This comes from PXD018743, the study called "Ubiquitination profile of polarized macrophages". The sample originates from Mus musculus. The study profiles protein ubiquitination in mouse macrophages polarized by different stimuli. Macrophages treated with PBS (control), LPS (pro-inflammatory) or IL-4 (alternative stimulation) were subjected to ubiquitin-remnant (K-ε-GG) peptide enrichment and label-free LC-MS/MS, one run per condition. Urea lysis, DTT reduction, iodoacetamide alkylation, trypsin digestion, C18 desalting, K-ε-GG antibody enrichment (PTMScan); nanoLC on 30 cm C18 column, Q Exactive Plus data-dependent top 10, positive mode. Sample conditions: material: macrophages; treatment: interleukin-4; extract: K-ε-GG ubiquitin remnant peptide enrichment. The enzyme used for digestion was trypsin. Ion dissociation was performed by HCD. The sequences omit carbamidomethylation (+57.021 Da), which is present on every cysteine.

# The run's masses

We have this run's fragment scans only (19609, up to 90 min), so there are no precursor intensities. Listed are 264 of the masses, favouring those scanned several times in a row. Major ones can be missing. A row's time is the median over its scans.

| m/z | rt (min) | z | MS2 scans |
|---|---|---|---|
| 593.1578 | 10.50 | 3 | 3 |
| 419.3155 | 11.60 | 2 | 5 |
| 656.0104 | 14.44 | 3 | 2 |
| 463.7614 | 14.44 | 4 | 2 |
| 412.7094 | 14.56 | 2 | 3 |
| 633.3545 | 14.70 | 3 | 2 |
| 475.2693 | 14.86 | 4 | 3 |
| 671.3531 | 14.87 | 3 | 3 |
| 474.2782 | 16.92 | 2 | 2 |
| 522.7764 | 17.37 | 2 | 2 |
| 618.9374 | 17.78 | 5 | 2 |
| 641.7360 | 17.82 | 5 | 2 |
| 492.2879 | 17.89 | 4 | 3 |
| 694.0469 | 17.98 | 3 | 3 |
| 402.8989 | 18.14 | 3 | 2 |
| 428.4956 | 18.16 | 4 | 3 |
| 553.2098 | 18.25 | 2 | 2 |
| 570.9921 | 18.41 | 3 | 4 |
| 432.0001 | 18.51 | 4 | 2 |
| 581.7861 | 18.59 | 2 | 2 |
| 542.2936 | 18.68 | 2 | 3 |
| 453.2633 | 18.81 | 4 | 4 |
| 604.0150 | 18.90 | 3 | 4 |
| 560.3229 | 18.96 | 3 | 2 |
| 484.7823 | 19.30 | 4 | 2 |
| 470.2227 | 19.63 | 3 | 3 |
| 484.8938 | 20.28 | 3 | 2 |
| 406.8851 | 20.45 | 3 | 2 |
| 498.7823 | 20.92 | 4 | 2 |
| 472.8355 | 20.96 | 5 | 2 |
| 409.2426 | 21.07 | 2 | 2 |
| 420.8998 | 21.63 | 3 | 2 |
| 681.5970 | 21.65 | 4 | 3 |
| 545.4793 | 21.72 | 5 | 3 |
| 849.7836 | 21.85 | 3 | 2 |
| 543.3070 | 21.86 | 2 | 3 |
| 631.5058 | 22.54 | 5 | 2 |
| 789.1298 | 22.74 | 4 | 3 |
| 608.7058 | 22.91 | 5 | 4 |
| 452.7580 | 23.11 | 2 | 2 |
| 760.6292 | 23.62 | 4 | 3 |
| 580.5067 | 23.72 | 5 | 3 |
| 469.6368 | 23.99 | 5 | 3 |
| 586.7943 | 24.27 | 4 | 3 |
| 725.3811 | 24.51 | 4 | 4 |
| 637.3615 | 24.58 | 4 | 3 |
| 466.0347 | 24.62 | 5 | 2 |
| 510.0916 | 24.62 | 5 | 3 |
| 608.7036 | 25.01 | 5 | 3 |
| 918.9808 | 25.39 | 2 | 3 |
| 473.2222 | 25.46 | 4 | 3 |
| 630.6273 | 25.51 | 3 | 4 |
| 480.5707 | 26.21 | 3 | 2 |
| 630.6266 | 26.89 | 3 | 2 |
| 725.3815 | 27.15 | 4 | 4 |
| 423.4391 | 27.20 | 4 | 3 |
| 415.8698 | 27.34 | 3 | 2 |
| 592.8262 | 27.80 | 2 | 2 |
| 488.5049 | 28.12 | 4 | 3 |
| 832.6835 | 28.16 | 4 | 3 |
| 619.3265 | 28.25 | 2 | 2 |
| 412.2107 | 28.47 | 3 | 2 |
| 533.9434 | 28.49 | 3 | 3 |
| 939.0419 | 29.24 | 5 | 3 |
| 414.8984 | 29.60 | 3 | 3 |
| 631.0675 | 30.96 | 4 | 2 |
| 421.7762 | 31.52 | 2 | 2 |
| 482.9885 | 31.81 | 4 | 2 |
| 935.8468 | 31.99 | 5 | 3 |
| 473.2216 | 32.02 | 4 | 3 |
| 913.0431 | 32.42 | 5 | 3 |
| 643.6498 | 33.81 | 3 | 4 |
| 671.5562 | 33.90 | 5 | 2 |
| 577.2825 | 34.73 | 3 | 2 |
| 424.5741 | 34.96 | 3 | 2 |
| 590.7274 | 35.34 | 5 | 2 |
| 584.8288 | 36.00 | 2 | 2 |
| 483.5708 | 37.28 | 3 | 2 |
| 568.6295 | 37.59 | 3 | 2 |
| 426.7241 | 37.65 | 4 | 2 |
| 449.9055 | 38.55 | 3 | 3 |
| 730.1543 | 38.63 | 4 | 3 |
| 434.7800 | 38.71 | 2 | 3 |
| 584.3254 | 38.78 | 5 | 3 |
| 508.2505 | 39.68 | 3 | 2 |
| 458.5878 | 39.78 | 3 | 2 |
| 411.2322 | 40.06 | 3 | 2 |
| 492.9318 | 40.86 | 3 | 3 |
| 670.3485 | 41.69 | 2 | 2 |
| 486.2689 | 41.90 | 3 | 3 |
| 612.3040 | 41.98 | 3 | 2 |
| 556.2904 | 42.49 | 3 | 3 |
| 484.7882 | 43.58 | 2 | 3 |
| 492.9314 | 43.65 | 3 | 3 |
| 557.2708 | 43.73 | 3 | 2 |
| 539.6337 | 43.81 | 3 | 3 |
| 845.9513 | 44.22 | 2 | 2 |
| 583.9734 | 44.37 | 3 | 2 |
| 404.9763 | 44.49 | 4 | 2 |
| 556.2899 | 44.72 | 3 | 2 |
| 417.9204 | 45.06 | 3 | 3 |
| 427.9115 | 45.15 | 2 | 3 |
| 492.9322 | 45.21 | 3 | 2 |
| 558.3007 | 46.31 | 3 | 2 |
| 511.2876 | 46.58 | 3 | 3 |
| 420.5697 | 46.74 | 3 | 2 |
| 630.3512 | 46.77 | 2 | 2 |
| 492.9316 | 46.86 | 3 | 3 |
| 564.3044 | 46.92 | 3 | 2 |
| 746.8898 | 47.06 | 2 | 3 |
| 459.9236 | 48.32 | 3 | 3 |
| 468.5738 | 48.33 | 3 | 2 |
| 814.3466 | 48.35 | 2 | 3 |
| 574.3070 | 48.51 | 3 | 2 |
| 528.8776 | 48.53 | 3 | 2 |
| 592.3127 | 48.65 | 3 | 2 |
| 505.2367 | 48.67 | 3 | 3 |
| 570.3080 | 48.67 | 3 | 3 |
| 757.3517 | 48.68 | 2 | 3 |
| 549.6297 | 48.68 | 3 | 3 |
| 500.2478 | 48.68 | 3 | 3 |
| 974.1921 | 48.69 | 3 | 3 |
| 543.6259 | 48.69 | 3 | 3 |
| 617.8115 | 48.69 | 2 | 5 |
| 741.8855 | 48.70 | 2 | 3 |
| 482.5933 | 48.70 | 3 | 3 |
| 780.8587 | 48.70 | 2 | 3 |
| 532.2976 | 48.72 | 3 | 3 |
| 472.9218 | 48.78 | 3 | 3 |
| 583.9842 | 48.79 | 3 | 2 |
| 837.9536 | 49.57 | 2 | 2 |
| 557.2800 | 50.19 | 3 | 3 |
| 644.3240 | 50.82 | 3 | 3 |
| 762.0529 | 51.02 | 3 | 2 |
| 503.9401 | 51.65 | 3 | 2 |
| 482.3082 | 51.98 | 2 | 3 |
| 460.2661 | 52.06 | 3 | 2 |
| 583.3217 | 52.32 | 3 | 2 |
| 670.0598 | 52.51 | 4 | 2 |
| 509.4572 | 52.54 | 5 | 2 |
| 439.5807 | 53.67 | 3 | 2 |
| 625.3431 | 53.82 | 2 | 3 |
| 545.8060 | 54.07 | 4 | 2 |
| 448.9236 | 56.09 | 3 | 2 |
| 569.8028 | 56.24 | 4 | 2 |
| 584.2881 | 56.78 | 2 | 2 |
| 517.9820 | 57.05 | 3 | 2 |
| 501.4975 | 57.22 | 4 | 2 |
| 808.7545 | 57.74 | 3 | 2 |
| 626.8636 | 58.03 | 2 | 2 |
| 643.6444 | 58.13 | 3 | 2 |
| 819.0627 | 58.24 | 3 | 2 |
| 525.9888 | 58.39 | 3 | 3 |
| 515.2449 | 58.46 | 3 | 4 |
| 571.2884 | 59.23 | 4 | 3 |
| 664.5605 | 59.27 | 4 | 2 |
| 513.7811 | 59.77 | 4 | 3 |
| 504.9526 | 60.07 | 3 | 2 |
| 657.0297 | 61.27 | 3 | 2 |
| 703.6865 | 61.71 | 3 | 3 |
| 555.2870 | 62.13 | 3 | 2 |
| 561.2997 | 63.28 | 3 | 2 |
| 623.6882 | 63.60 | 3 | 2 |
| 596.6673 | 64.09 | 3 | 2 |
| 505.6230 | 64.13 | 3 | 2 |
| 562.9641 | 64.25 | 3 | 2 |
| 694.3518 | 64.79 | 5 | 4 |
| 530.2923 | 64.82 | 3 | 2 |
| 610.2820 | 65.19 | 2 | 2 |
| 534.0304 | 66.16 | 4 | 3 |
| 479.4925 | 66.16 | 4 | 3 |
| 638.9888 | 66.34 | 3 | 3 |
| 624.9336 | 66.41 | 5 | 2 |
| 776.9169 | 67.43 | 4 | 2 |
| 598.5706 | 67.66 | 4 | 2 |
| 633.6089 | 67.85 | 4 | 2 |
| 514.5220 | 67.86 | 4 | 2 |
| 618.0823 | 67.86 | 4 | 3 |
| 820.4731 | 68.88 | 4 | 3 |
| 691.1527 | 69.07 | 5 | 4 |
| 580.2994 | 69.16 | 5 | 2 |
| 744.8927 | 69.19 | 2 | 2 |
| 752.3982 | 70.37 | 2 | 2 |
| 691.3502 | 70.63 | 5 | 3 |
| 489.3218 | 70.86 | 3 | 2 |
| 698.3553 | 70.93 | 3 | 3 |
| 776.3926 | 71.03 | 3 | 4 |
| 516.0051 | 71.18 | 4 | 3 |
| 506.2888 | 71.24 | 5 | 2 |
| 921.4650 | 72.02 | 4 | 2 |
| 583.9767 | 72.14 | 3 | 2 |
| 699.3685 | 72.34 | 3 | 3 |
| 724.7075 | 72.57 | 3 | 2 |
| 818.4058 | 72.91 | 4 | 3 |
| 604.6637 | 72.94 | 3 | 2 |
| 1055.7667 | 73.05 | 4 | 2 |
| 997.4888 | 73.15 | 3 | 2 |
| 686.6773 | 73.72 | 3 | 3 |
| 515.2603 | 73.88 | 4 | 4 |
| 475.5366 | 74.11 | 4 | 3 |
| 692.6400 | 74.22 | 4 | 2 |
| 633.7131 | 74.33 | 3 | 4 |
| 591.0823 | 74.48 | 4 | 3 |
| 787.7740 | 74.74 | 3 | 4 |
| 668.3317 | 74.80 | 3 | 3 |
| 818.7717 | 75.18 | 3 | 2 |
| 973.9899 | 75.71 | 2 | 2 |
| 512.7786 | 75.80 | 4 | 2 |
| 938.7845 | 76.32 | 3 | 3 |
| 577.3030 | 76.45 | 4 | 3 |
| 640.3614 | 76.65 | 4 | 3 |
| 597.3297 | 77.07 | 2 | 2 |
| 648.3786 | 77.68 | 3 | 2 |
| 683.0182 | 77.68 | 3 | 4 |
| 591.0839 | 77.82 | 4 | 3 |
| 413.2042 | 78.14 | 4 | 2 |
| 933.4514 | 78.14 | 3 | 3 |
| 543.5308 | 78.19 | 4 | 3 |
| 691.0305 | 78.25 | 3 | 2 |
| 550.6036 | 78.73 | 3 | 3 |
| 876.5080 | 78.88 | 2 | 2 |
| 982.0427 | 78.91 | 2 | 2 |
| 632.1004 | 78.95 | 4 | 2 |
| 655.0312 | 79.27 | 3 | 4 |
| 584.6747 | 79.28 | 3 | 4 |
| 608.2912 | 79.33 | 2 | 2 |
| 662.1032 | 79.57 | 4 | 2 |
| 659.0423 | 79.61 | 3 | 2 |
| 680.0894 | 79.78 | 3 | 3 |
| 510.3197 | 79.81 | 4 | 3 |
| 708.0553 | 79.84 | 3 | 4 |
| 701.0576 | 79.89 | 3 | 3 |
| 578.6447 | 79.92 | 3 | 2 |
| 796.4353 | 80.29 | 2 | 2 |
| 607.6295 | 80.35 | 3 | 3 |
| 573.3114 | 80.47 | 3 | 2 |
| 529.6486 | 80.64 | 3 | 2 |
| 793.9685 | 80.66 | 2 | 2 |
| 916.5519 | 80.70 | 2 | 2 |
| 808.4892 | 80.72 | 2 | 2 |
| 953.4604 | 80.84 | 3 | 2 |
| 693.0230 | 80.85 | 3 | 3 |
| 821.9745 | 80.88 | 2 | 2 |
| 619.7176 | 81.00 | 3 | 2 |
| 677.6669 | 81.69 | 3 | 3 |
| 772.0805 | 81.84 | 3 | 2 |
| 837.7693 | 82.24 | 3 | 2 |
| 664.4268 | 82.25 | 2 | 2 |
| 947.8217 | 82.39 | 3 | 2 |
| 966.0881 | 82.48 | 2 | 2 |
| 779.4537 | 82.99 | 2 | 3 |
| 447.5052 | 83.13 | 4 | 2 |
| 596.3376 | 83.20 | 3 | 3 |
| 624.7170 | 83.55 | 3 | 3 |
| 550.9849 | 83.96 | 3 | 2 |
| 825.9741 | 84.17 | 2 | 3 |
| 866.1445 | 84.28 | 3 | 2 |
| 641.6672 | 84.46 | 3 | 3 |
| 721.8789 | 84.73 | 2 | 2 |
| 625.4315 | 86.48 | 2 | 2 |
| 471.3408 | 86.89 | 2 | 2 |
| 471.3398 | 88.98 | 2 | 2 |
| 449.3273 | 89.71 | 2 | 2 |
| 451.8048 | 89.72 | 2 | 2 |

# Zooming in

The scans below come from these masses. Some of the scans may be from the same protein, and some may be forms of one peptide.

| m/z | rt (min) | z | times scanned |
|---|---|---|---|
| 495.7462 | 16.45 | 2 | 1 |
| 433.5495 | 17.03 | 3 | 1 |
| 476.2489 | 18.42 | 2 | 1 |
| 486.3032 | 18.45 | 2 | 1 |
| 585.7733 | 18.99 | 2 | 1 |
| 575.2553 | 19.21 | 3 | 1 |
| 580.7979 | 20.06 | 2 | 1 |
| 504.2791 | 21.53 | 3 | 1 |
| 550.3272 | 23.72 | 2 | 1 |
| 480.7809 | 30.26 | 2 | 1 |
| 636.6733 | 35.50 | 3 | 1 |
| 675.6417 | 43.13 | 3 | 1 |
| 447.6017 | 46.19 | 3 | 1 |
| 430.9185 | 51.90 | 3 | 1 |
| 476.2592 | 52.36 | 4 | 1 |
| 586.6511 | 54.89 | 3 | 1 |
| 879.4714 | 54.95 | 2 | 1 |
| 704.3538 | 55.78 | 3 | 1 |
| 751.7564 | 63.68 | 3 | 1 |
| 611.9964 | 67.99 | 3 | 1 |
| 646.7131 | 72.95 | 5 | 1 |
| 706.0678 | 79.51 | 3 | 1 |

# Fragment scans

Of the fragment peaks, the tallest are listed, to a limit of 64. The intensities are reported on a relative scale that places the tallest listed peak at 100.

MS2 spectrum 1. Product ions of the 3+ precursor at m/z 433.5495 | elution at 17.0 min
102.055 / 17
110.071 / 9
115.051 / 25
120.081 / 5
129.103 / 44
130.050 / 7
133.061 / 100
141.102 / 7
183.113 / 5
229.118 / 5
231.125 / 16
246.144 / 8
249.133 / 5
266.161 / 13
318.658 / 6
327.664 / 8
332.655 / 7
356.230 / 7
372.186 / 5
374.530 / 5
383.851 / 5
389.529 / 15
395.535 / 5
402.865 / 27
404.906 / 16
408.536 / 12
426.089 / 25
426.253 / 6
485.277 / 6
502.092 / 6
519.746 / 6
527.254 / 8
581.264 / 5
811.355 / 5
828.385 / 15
Possible peptides:
#1 KHEEGTEK[GG]LN	99%
Fragment assignments:
102.055	Imm-E
110.071	Imm-H
115.051	y1-H2O+
133.061	y1+
229.118	y2-NH3+
246.144	y2+
249.133	b2-NH3+
266.161	b2+
332.655	b6-H2O++
527.254	b8++
581.264	b5+
811.355	b7+

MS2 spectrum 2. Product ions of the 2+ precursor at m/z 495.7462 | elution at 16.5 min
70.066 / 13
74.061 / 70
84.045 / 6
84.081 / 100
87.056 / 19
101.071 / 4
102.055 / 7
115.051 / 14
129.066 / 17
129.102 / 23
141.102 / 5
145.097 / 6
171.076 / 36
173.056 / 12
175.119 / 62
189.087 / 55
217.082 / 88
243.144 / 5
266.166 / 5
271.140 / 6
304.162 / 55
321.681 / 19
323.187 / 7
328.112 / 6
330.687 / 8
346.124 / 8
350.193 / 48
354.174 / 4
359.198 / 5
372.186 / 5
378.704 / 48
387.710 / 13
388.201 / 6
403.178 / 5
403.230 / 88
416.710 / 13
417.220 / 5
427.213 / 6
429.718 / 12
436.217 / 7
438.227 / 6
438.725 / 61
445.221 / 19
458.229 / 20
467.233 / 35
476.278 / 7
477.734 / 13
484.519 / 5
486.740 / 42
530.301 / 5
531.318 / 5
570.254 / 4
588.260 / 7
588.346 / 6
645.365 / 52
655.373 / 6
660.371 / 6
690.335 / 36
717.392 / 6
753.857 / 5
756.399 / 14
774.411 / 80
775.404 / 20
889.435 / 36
Possible peptides:
#1 TDEK[GG]VER	99%
Fragment assignments:
74.061	a1+
84.045	Imm-E-H2O
102.055	Imm-E
175.119	y1+
189.087	a2+
217.082	b2+
304.162	y2+
323.187	y4++
328.112	b3-H2O+
346.124	b3+
354.174	int(EK[GG]-H2O)
372.186	int(EK[GG])
378.704	y5-H2O++
387.710	y5++
403.230	y3+
436.217	y6-H2O++
445.221	y6++
486.740	precursor-H2O++
570.254	b4-H2O+
588.260	b4+
645.365	y4+
756.399	y5-H2O+
774.411	y5+
889.435	y6+

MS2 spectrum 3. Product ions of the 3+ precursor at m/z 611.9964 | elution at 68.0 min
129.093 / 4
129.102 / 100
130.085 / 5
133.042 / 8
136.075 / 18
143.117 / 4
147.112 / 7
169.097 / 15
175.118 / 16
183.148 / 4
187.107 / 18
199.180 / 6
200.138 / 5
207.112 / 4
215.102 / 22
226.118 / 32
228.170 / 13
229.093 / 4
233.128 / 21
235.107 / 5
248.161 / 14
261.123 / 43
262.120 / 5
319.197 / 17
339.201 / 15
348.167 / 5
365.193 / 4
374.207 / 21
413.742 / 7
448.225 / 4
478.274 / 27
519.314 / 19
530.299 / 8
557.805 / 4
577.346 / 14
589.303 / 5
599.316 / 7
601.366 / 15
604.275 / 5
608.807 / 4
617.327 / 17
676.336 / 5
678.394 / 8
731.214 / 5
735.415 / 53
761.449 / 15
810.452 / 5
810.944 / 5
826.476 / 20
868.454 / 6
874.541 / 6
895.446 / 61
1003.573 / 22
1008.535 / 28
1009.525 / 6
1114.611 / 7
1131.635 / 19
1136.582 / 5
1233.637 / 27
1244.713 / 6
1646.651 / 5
Possible peptides:
#1 VDFNNLQELK[GG]SLATK	99%
Fragment assignments:
129.102	y1-H2O+
130.085	y1-NH3+
147.112	y1+
187.107	a2+
215.102	b2+
248.161	y2+
319.197	y3+
519.314	y5+
557.805	y9-NH3++
761.449	y6+
874.541	y7+
1003.573	y8+
1114.611	y9-NH3+
1131.635	y9+
1244.713	y10+

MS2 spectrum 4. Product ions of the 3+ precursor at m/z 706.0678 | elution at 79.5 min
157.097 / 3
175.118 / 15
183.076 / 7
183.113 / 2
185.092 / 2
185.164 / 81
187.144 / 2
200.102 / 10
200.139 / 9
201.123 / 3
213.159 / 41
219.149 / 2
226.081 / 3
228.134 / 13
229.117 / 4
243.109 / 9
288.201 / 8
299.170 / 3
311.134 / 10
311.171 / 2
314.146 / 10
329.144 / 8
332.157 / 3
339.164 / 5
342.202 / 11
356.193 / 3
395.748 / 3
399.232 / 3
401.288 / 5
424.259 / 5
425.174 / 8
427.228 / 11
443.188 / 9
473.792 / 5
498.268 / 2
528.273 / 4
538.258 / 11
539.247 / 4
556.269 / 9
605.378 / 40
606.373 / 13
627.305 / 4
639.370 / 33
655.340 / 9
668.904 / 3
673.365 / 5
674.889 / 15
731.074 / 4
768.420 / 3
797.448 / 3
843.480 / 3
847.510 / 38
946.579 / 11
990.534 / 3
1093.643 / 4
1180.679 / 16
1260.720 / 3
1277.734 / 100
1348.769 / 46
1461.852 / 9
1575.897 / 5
Possible peptides:
#1 LVEAQNIAPSFVK[GG]GFLLR	99%
Fragment assignments:
157.097	int(PS-CO)
175.118	y1+
185.092	int(PS)
185.164	a2+
200.102	int(AQ)
200.139	int(NI-CO)
201.123	int(VE-CO)
213.159	b2+
228.134	int(NI)
229.117	int(VE)
243.109	int(QN)
288.201	y2+
299.170	int(NIA)
311.134	int(EAQ-H2O)
314.146	int(AQN)
329.144	int(EAQ)
332.157	int(PSF)
342.202	b3+
356.193	int(QNI)
399.232	int(VK[GG]G)
401.288	y3+
424.259	y6++
427.228	int(AQNI)
443.188	int(EAQN)
473.792	y7++
605.378	y5+
639.370	y10++
655.340	b6+
673.365	int(PSFVK[GG])
674.889	y11++
768.420	b7+
843.480	y14-H2O++
847.510	y6+
946.579	y7+
1093.643	y8+
1180.679	y9+
1277.734	y10+
1348.769	y11+
1461.852	y12+
1575.897	y13+

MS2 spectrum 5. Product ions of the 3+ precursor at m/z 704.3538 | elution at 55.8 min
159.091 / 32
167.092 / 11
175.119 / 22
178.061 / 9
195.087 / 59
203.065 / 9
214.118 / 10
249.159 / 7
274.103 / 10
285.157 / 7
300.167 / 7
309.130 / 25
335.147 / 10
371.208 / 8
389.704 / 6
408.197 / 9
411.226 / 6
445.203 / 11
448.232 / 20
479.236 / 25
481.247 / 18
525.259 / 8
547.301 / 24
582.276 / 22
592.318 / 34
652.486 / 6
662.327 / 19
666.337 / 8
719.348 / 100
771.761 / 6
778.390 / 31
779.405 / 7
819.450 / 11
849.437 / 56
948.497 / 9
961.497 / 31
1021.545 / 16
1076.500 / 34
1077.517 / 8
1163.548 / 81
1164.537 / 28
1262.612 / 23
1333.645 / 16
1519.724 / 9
Possible peptides:
#1 GHNVALWAVSDK[GG]GDVLCR	99%
Fragment assignments:
159.091	Imm-W
167.092	a2+
175.119	y1+
195.087	b2+
203.065	int(SD)
214.118	int(NV)
285.157	int(NVA)
300.167	int(LW)
309.130	b3+
335.147	y2+
371.208	int(ALW)
389.704	b7++
408.197	b4+
445.203	int(SDK[GG])
448.232	y3+
479.236	b5+
481.247	y7++
547.301	y4+
582.276	y9++
592.318	b6+
662.327	y5+
719.348	y6+
778.390	b7+
849.437	b8+
948.497	b9+
961.497	y7+
1076.500	y8+
1163.548	y9+
1262.612	y10+
1333.645	y11+
1519.724	y12+

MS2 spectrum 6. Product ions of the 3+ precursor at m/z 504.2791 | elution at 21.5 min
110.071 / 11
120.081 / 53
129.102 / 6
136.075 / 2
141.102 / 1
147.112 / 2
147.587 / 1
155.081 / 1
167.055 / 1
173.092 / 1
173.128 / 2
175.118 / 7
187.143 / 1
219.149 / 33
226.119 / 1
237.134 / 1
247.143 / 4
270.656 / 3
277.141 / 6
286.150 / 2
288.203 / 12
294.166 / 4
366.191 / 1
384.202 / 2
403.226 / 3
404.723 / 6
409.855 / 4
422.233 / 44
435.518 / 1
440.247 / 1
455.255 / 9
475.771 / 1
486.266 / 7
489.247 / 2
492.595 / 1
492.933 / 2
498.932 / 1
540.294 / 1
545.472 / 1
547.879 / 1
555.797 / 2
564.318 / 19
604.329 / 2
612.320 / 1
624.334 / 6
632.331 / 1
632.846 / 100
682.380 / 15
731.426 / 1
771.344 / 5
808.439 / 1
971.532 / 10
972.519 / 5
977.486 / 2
Possible peptides:
#1 FVHRPK[GG]SQELR	99%
Fragment assignments:
110.071	Imm-H
120.081	Imm-F
175.118	y1+
219.149	a2+
237.134	int(VH)
247.143	b2+
270.656	b4++
288.203	y2+
294.166	int(HR)
366.191	b3-H2O+
384.202	b3+
422.233	y9+++
440.247	b6++
455.255	y10+++
486.266	y7++
540.294	b4+
555.797	y8-NH3++
564.318	y8++
612.320	b9++
624.334	y9-NH3++
632.331	y5+
632.846	y9++
682.380	y10++
971.532	y7+

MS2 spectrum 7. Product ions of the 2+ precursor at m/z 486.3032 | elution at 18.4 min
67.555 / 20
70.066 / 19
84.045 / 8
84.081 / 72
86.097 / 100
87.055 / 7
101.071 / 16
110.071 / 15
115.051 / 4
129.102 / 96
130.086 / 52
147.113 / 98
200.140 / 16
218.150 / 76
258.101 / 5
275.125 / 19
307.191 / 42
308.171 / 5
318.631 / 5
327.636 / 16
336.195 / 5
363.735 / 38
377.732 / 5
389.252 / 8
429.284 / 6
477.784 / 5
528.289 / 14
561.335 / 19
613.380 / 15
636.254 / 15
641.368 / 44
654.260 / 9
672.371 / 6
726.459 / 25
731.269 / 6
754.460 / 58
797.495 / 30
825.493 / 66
Possible peptides:
#1 RK[GG]EILAK	95%
Fragment assignments:
84.045	Imm-E-H2O
84.081	Imm-K-NH3
86.097	Imm-L/I
129.102	y1-H2O+
130.086	y1-NH3+
147.113	y1+
200.140	y2-H2O+
218.150	y2+
377.732	b5++
528.289	b3+
613.380	a4+
641.368	b4+
726.459	a5+
754.460	b5+
797.495	a6+
825.493	b6+

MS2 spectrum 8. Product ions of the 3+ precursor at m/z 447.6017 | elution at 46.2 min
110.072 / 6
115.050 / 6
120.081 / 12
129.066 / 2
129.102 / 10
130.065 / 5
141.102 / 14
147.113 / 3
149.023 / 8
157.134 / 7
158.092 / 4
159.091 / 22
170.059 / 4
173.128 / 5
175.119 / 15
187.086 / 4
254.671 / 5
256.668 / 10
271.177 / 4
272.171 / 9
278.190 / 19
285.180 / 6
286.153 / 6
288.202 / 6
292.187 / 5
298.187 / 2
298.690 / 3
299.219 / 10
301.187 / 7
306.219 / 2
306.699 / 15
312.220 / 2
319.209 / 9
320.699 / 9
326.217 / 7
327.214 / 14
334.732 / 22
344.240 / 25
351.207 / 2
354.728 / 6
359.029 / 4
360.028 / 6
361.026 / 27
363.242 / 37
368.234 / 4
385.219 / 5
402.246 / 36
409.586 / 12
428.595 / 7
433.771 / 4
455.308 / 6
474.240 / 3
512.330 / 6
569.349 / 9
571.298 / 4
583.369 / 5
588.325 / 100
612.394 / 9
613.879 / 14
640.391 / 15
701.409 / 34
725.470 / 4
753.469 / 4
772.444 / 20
Possible peptides:
#1 RAVK[GG]ALWNLR	99%
Fragment assignments:
158.092	y1-NH3+
159.091	Imm-W
175.119	y1+
271.177	y2-NH3+
285.180	b4++
286.153	y4-NH3++
288.202	y2+
299.219	a3+
320.699	b5++
327.214	b3+
351.207	y5++
368.234	b6-H2O++
385.219	y3-NH3+
402.246	y3+
569.349	b4+
571.298	y4-NH3+
588.325	y4+
612.394	a5+
640.391	b5+
701.409	y5+
753.469	b6+
772.444	y6+

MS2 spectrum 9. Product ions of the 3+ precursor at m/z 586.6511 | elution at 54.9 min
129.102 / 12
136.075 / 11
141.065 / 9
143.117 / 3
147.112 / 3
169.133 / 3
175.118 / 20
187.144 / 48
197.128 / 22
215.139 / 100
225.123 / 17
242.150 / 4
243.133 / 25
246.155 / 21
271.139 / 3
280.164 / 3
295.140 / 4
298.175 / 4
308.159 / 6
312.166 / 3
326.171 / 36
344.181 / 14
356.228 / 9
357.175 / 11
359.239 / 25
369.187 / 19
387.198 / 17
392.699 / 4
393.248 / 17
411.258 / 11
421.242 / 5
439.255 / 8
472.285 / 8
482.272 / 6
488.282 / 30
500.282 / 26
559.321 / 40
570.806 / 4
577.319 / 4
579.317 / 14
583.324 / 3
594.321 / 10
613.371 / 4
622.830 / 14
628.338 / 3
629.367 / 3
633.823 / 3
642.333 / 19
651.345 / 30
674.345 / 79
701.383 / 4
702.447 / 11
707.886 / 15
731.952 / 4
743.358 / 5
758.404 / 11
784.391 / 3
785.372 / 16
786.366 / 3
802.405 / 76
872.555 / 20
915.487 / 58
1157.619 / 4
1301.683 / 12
Possible peptides:
#1 ELTIGSK[GG]LQDAEIAR	99%
Fragment assignments:
175.118	y1+
215.139	a2+
225.123	b2-H2O+
242.150	int(LQ)
243.133	b2+
246.155	y2+
280.164	y5++
326.171	b3-H2O+
344.181	b3+
356.228	int(K[GG]L)
357.175	int(LQD)
359.239	y3+
369.187	int(GSK[GG]-H2O)
387.198	int(GSK[GG])
392.699	y7-H2O++
439.255	b4-H2O+
488.282	y4+
500.282	int(IGSK[GG])
559.321	y5+
570.806	y9-NH3++
579.317	y9++
622.830	y10++
642.333	y11-H2O++
651.345	y11++
674.345	y6+
707.886	y12++
758.404	y13++
784.391	y7-H2O+
785.372	y7-NH3+
802.405	y7+
915.487	y8+
1157.619	y9+
1301.683	y11+

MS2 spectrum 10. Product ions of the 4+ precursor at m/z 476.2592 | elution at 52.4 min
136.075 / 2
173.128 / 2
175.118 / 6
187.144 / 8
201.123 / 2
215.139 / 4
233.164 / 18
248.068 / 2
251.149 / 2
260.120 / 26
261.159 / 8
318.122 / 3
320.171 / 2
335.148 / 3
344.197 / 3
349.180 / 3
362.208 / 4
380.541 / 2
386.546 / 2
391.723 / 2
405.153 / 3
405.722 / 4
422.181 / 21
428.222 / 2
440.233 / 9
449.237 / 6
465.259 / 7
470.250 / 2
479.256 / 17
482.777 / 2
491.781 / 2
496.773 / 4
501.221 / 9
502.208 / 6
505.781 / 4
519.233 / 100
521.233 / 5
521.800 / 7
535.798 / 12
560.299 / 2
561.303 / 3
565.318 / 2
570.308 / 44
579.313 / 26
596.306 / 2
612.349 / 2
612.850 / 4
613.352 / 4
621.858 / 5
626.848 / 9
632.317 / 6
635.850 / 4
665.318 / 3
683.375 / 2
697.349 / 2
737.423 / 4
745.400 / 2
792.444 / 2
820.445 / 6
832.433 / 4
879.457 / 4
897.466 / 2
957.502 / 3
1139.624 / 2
Possible peptides: unidentified

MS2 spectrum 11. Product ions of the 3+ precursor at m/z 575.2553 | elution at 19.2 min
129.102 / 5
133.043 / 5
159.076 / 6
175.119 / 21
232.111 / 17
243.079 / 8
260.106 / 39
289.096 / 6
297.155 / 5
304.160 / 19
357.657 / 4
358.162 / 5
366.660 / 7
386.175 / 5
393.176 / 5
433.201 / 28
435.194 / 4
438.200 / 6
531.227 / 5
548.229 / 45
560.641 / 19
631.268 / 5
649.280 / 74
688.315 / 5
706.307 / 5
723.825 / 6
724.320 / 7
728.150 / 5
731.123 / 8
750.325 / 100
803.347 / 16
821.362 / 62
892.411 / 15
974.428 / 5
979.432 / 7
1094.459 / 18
Possible peptides: no reliable match

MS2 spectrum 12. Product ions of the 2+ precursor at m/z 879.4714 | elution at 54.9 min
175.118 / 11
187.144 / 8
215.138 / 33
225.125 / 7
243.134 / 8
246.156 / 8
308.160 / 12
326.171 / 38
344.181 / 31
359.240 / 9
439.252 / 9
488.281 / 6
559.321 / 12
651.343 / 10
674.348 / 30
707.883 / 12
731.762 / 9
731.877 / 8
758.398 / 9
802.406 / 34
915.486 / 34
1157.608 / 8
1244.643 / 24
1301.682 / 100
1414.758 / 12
Same neutral mass as scan 9, in a different charge state and at about the same time. Recurring here: scan 9's y6+, y7+, y8+, y9+, y11+, y11++, y12++ and y13++.
Possible peptides:
#1 ELTIGSK[GG]LQDAEIAR	99%
Fragment assignments:
175.118	y1+
215.138	a2+
225.125	b2-H2O+
243.134	b2+
246.156	y2+
326.171	b3-H2O+
344.181	b3+
359.240	y3+
439.252	b4-H2O+
488.281	y4+
559.321	y5+
651.343	y11++
674.348	y6+
707.883	y12++
758.398	y13++
802.406	y7+
915.486	y8+
1157.608	y9+
1244.643	y10+
1301.682	y11+
1414.758	y12+

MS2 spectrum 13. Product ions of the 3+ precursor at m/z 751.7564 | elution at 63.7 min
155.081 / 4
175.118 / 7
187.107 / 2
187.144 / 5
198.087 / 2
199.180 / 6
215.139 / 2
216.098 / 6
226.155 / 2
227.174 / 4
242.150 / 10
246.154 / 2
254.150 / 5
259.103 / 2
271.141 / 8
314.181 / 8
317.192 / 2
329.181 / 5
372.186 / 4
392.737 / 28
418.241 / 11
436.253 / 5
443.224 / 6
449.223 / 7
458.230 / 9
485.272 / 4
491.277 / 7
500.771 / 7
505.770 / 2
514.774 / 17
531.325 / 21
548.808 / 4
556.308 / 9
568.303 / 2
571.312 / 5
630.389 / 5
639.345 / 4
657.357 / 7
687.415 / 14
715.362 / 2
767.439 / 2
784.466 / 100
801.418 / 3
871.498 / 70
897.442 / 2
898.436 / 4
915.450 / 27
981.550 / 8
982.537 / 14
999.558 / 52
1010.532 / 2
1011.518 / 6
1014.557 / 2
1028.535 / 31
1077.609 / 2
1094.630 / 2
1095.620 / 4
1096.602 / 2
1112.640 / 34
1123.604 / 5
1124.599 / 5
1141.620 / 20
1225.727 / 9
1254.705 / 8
Possible peptides:
#1 AK[GG]ELTGSNLLLQSPGVLTAAR	99%
Fragment assignments:
155.081	int(PG)
175.118	y1+
187.144	int(LT-CO)
198.087	int(QS-H2O)
199.180	int(LL-CO)
215.139	int(LT)
216.098	int(QS)
227.174	int(LL)
242.150	int(LQ)
246.154	y2+
254.150	int(PGV)
259.103	int(GSN)
314.181	b2+
317.192	y3+
329.181	b5++
372.186	int(K[GG]E)
392.737	y8++
418.241	y4+
436.253	y9++
443.224	b3+
449.223	b8-H2O++
458.230	b8++
485.272	int(K[GG]EL)
491.277	y10-H2O++
505.770	b9-H2O++
514.774	b9++
531.325	y5+
556.308	b4+
571.312	b10++
630.389	y6+
639.345	b5-H2O+
657.357	b5+
687.415	y7+
767.439	y8-NH3+
784.466	y8+
871.498	y9+
897.442	b8-H2O+
915.450	b8+
981.550	y10-H2O+
982.537	y10-NH3+
999.558	y10+
1010.532	b9-H2O+
1011.518	b9-NH3+
1028.535	b9+
1094.630	y11-H2O+
1095.620	y11-NH3+
1112.640	y11+
1123.604	b10-H2O+
1124.599	b10-NH3+
1141.620	b10+
1225.727	y12+
1254.705	b11+

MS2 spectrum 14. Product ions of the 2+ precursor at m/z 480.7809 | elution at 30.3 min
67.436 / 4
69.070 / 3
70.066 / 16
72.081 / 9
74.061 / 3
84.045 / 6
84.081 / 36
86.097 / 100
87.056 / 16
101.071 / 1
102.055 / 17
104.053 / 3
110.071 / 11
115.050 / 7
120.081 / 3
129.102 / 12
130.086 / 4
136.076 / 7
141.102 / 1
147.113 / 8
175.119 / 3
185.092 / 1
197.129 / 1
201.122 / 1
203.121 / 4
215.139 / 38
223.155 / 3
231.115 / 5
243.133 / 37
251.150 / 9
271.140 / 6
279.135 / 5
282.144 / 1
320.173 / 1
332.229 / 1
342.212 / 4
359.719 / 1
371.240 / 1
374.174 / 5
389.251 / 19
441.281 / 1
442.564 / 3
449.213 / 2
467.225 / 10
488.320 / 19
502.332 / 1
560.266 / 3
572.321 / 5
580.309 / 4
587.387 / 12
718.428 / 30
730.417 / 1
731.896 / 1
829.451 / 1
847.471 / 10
Possible peptides:
#1 IEMVVK[GG]K	99%
Fragment assignments:
72.081	Imm-V
84.045	Imm-E-H2O
84.081	Imm-K-NH3
86.097	Imm-L/I
102.055	Imm-E
104.053	Imm-M
129.102	y1-H2O+
130.086	y1-NH3+
147.113	y1+
203.121	int(MV-CO)
215.139	a2+
231.115	int(MV)
243.133	b2+
342.212	int(VK[GG])
359.719	y5++
371.240	y2-H2O+
374.174	b3+
389.251	y2+
441.281	int(VVK[GG])
488.320	y3+
572.321	int(MVVK[GG])
587.387	y4+
718.428	y5+
829.451	y6-H2O+
847.471	y6+

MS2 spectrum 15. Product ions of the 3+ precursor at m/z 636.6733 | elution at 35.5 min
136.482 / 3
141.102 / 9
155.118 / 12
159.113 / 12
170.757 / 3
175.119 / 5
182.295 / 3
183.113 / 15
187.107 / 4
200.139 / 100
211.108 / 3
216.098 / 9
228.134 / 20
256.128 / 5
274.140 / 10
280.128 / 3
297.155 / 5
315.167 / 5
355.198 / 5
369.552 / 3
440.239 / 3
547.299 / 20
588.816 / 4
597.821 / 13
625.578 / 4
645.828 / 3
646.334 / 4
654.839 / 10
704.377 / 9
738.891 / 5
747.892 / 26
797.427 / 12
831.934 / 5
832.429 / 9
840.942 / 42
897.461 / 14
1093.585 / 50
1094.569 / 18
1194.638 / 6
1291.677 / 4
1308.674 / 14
Possible peptides:
#1 NISVSVNTPVSQK[GG]QHR	99%
Fragment assignments:
159.113	int(SV-CO)
175.119	y1+
187.107	int(SV)
200.139	a2+
211.108	b2-NH3+
216.098	int(NT)
228.134	b2+
256.128	int(SVS-H2O)
274.140	int(SVS)
297.155	b3-H2O+
315.167	b3+
440.239	y3+
547.299	y8++
588.816	y9-H2O++
597.821	y9++
645.828	y10-H2O++
646.334	y10-NH3++
654.839	y10++
704.377	y11++
738.891	y12-H2O++
747.892	y12++
797.427	y13++
831.934	y14-H2O++
832.429	y14-NH3++
840.942	y14++
897.461	y6+
1093.585	y8+
1194.638	y9+
1308.674	y10+

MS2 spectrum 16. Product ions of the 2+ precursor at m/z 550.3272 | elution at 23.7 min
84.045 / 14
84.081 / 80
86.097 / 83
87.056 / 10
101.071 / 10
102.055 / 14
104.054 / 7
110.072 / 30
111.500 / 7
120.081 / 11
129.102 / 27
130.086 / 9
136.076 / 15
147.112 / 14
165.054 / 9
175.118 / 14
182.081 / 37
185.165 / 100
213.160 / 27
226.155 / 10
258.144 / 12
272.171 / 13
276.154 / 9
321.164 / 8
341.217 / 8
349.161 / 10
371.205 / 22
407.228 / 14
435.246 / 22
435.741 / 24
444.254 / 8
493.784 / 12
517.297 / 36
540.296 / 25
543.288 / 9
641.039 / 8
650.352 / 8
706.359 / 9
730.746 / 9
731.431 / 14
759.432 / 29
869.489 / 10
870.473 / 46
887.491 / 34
Possible peptides:
#1 LVQK[GG]GAIEK	99%
Fragment assignments:
84.045	Imm-E-H2O
84.081	Imm-K-NH3
86.097	Imm-L/I
101.071	Imm-Q
102.055	Imm-E
129.102	y1-H2O+
130.086	y1-NH3+
147.112	y1+
185.165	a2+
213.160	b2+
258.144	y2-H2O+
276.154	y2+
341.217	b3+
371.205	int(QK[GG])
435.246	y7-H2O++
435.741	y7-NH3++
444.254	y7++
493.784	y8++
517.297	y5+
759.432	y6+
869.489	y7-H2O+
870.473	y7-NH3+
887.491	y7+

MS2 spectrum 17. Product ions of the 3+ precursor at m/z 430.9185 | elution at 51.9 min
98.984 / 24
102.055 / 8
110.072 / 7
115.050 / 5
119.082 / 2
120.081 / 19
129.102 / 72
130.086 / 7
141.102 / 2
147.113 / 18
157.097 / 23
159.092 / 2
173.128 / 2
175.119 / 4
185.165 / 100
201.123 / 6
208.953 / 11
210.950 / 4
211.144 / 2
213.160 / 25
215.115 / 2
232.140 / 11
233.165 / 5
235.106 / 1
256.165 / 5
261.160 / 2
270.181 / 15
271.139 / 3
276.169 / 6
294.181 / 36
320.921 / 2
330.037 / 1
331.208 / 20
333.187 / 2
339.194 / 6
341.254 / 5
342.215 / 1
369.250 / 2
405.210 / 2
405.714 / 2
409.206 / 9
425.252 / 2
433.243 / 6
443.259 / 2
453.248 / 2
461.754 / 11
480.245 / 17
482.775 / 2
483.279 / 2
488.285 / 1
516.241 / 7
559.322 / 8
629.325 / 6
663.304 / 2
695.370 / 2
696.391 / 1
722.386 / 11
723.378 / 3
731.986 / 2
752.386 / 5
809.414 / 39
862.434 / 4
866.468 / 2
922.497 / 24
Possible peptides:
#1 LVGVLSK[GG]ADFK	99%
Fragment assignments:
120.081	Imm-F
129.102	y1-H2O+
130.086	y1-NH3+
147.113	y1+
157.097	int(VG)
173.128	int(LS-CO)
185.165	a2+
201.123	int(LS)
213.160	b2+
256.165	int(VGV)
270.181	b3+
276.169	y2-H2O+
294.181	y2+
341.254	a4+
369.250	b4+
405.210	y6++
405.714	y6++ isotope
409.206	y3+
425.252	int(LSK[GG]-H2O)
443.259	int(LSK[GG])
461.754	y7++
480.245	y4+
516.241	int(SK[GG]AD)
722.386	y5+
809.414	y6+
922.497	y7+

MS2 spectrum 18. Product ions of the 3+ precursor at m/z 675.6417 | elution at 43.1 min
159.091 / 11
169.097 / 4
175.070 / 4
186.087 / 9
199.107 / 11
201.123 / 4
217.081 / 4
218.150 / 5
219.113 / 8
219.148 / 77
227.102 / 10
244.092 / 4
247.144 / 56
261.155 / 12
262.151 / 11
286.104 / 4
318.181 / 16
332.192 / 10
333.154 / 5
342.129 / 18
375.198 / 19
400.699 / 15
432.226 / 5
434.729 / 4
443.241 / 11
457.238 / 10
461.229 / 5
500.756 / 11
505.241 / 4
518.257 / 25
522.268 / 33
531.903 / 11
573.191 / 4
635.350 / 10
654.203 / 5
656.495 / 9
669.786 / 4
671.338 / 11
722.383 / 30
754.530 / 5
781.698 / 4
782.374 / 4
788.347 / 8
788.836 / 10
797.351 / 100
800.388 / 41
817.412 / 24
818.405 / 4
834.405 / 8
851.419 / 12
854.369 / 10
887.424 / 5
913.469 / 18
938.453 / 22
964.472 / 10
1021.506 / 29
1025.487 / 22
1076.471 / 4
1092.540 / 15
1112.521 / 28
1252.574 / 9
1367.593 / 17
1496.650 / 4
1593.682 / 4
Possible peptides:
#1 VFANPEDCAGFGK[GG]GENAK	99%
Fragment assignments:
186.087	int(AN)
199.107	int(PE-CO)
201.123	y2-NH3+
218.150	y2+
219.113	int(FA)
219.148	a2+
227.102	int(PE)
244.092	int(EN)
247.144	b2+
318.181	b3+
332.192	y3+
333.154	int(FAN)
342.129	int(PED)
400.699	y7-NH3++
432.226	b4+
461.229	y4+
518.257	y5+
788.347	y14-H2O++
788.836	y14-NH3++
797.351	y14++
800.388	y7-NH3+
817.412	y7+
854.369	y15++
964.472	y8+
1021.506	y9+
1092.540	y10+
1252.574	y11+
1367.593	y12+
1496.650	y13+
1593.682	y14+

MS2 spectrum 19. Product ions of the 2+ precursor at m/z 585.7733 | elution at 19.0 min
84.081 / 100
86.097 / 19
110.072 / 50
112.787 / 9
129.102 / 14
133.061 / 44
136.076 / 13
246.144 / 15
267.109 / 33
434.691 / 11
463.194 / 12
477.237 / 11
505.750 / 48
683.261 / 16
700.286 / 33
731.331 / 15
Relative to scan 1, this peptide measures about 128.09 Da lighter. Shared peaks include scan 1's y1+ and y2+. Moved by the same mass: scan 1's b7+ to 683.261 (b6+ here).
Possible peptides:
#1 HEEGTEK[GG]LN	99%
Fragment assignments:
86.097	Imm-L/I
110.072	Imm-H
133.061	y1+
246.144	y2+
267.109	b2+
683.261	b6+

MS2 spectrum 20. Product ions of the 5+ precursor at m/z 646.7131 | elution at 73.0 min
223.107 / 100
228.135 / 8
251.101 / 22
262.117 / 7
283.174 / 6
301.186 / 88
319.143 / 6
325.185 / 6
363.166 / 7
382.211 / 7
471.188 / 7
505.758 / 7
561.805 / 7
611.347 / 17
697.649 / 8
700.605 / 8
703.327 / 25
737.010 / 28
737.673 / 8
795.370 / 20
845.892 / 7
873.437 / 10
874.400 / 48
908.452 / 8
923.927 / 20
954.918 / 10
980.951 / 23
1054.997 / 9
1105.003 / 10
Possible peptides:
#1 SYYGPLNLLTFNVGYHNEHHDFPNVPGK	99%
Fragment assignments:
223.107	a2+
228.135	int(LN)
251.101	b2+
262.117	int(FN)
283.174	y3-H2O+
301.186	y3+
325.185	int(PLN)
363.166	int(TFN)
471.188	b4+
505.758	y9++
611.347	y6+
703.327	y18+++
737.010	y19+++
795.370	b7+
845.892	y14++
873.437	y8+
874.400	y15++
908.452	b8+
923.927	y16++
980.951	y17++
1105.003	y19++

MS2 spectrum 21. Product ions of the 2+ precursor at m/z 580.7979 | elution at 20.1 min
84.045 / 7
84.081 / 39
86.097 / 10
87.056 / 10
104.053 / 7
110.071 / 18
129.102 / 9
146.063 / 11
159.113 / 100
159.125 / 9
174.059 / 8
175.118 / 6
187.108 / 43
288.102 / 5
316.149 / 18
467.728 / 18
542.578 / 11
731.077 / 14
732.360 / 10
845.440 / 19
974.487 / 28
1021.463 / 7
Possible peptides:
#1 SVEIDNK[GG]NK	85%
#2 anything else	15%
Fragment assignments:
84.045	Imm-E-H2O
84.081	Imm-K-NH3
86.097	Imm-L/I
87.056	Imm-N
129.102	y1-H2O+
159.113	a2+
187.108	b2+
316.149	b3+
732.360	y5+
845.440	y6+
974.487	y7+

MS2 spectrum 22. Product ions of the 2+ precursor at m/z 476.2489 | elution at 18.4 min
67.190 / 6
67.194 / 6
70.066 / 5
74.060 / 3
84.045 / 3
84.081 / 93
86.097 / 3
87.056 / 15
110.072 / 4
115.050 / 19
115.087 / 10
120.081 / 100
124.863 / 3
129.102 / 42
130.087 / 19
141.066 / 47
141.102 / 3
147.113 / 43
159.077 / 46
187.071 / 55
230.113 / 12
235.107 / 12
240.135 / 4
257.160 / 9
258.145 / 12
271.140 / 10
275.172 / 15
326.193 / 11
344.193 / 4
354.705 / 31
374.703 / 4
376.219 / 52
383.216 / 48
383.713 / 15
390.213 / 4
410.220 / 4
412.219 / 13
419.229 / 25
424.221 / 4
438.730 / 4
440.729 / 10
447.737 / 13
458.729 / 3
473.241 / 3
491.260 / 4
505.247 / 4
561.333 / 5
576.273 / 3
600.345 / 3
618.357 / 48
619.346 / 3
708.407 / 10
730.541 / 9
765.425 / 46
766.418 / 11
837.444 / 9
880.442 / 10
Possible peptides:
#1 ADFK[GG]TQK	99%
Fragment assignments:
74.060	Imm-T
84.045	Imm-Q-NH3
84.081	Imm-K-NH3
120.081	Imm-F
129.102	y1-H2O+
130.087	y1-NH3+
147.113	y1+
159.077	a2+
187.071	b2+
230.113	int(TQ)
257.160	y2-H2O+
258.145	y2-NH3+
275.172	y2+
344.193	int(K[GG]T)
374.703	y5-NH3++
376.219	y3+
383.216	y5++
390.213	int(FK[GG])
440.729	y6++
491.260	int(FK[GG]T)
576.273	b4+
600.345	y4-H2O+
618.357	y4+
765.425	y5+

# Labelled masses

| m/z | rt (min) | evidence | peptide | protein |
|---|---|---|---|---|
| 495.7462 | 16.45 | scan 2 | TDEK[GG]VER | Mgst1 |
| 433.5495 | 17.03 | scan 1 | KHEEGTEK[GG]LN | Evi2a |
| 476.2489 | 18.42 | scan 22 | ADFK[GG]TQK | Kpna2 |
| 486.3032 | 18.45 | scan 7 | RK[GG]EILAK | Degs1 (or a close relative) |
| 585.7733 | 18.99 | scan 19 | HEEGTEK[GG]LN | Evi2a |
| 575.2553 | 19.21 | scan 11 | unknown | - |
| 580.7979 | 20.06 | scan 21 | SVEIDNK[GG]NK | Yme1l1 |
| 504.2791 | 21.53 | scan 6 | FVHRPK[GG]SQELR | Edem1 |
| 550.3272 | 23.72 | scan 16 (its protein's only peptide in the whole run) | LVQK[GG]GAIEK | Moap1 (rests on one peptide) |
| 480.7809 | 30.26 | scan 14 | IEMVVK[GG]K | Kpna2 |
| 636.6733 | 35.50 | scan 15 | NISVSVNTPVSQK[GG]QHR | Yme1l1 |
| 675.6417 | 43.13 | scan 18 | VFANPEDCAGFGK[GG]GENAK | Mgst1 |
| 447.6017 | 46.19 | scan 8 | RAVK[GG]ALWNLR | Edem1 |
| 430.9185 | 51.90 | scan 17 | LVGVLSK[GG]ADFK | Kpna2 |
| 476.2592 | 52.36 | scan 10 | unknown | - |
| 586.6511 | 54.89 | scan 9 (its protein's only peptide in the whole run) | ELTIGSK[GG]LQDAEIAR | S100a6 (rests on one peptide) |
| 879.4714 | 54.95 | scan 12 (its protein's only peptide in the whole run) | ELTIGSK[GG]LQDAEIAR | S100a6 (rests on one peptide) |
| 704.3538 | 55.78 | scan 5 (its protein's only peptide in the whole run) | GHNVALWAVSDK[GG]GDVLCR | Tecpr1 (rests on one peptide) |
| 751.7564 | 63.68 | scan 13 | AK[GG]ELTGSNLLLQSPGVLTAAR | Evi2a |
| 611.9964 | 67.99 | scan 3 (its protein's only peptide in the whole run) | VDFNNLQELK[GG]SLATK | Prmt9 (rests on one peptide) |
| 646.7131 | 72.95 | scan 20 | SYYGPLNLLTFNVGYHNEHHDFPNVPGK | Degs1 |
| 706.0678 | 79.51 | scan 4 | LVEAQNIAPSFVK[GG]GFLLR | Yme1l1 |

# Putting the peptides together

- Scans 1, 13 and 19: 3 peptides of Protein EVI2A (Evi2a, P20934). These scans cover residues 191-211 and 214-223 of its 223 residues.
- Scans 2 and 18: 2 peptides of Microsomal glutathione S-transferase 1 (Mgst1, Q91VS7). These scans cover residues 43-60 and 65-71 of its 155 residues.
- Scans 4, 15 and 21: 3 peptides of ATP-dependent zinc metalloprotease YME1L1 (Yme1l1, O88967). These scans cover residues 28-43, 167-184 and 527-535 of its 715 residues.
- Scans 6 and 8: 2 peptides of ER degradation-enhancing alpha-mannosidase-like protein 1 (Edem1, Q925U4). These scans cover residues 326-335 and 606-616 of its 652 residues.
- Scans 7 and 20: 2 peptides of Sphingolipid delta(4)-desaturase DES1 (Degs1, O09005). These scans cover residues 23-29 and 244-271 of its 323 residues. 1 of the peptides could also come from a close relative.
- Scans 14, 17 and 22: 3 peptides of Importin subunit alpha-1 (Kpna2, P52293). These scans cover residues 286-292 and 382-395 of its 529 residues.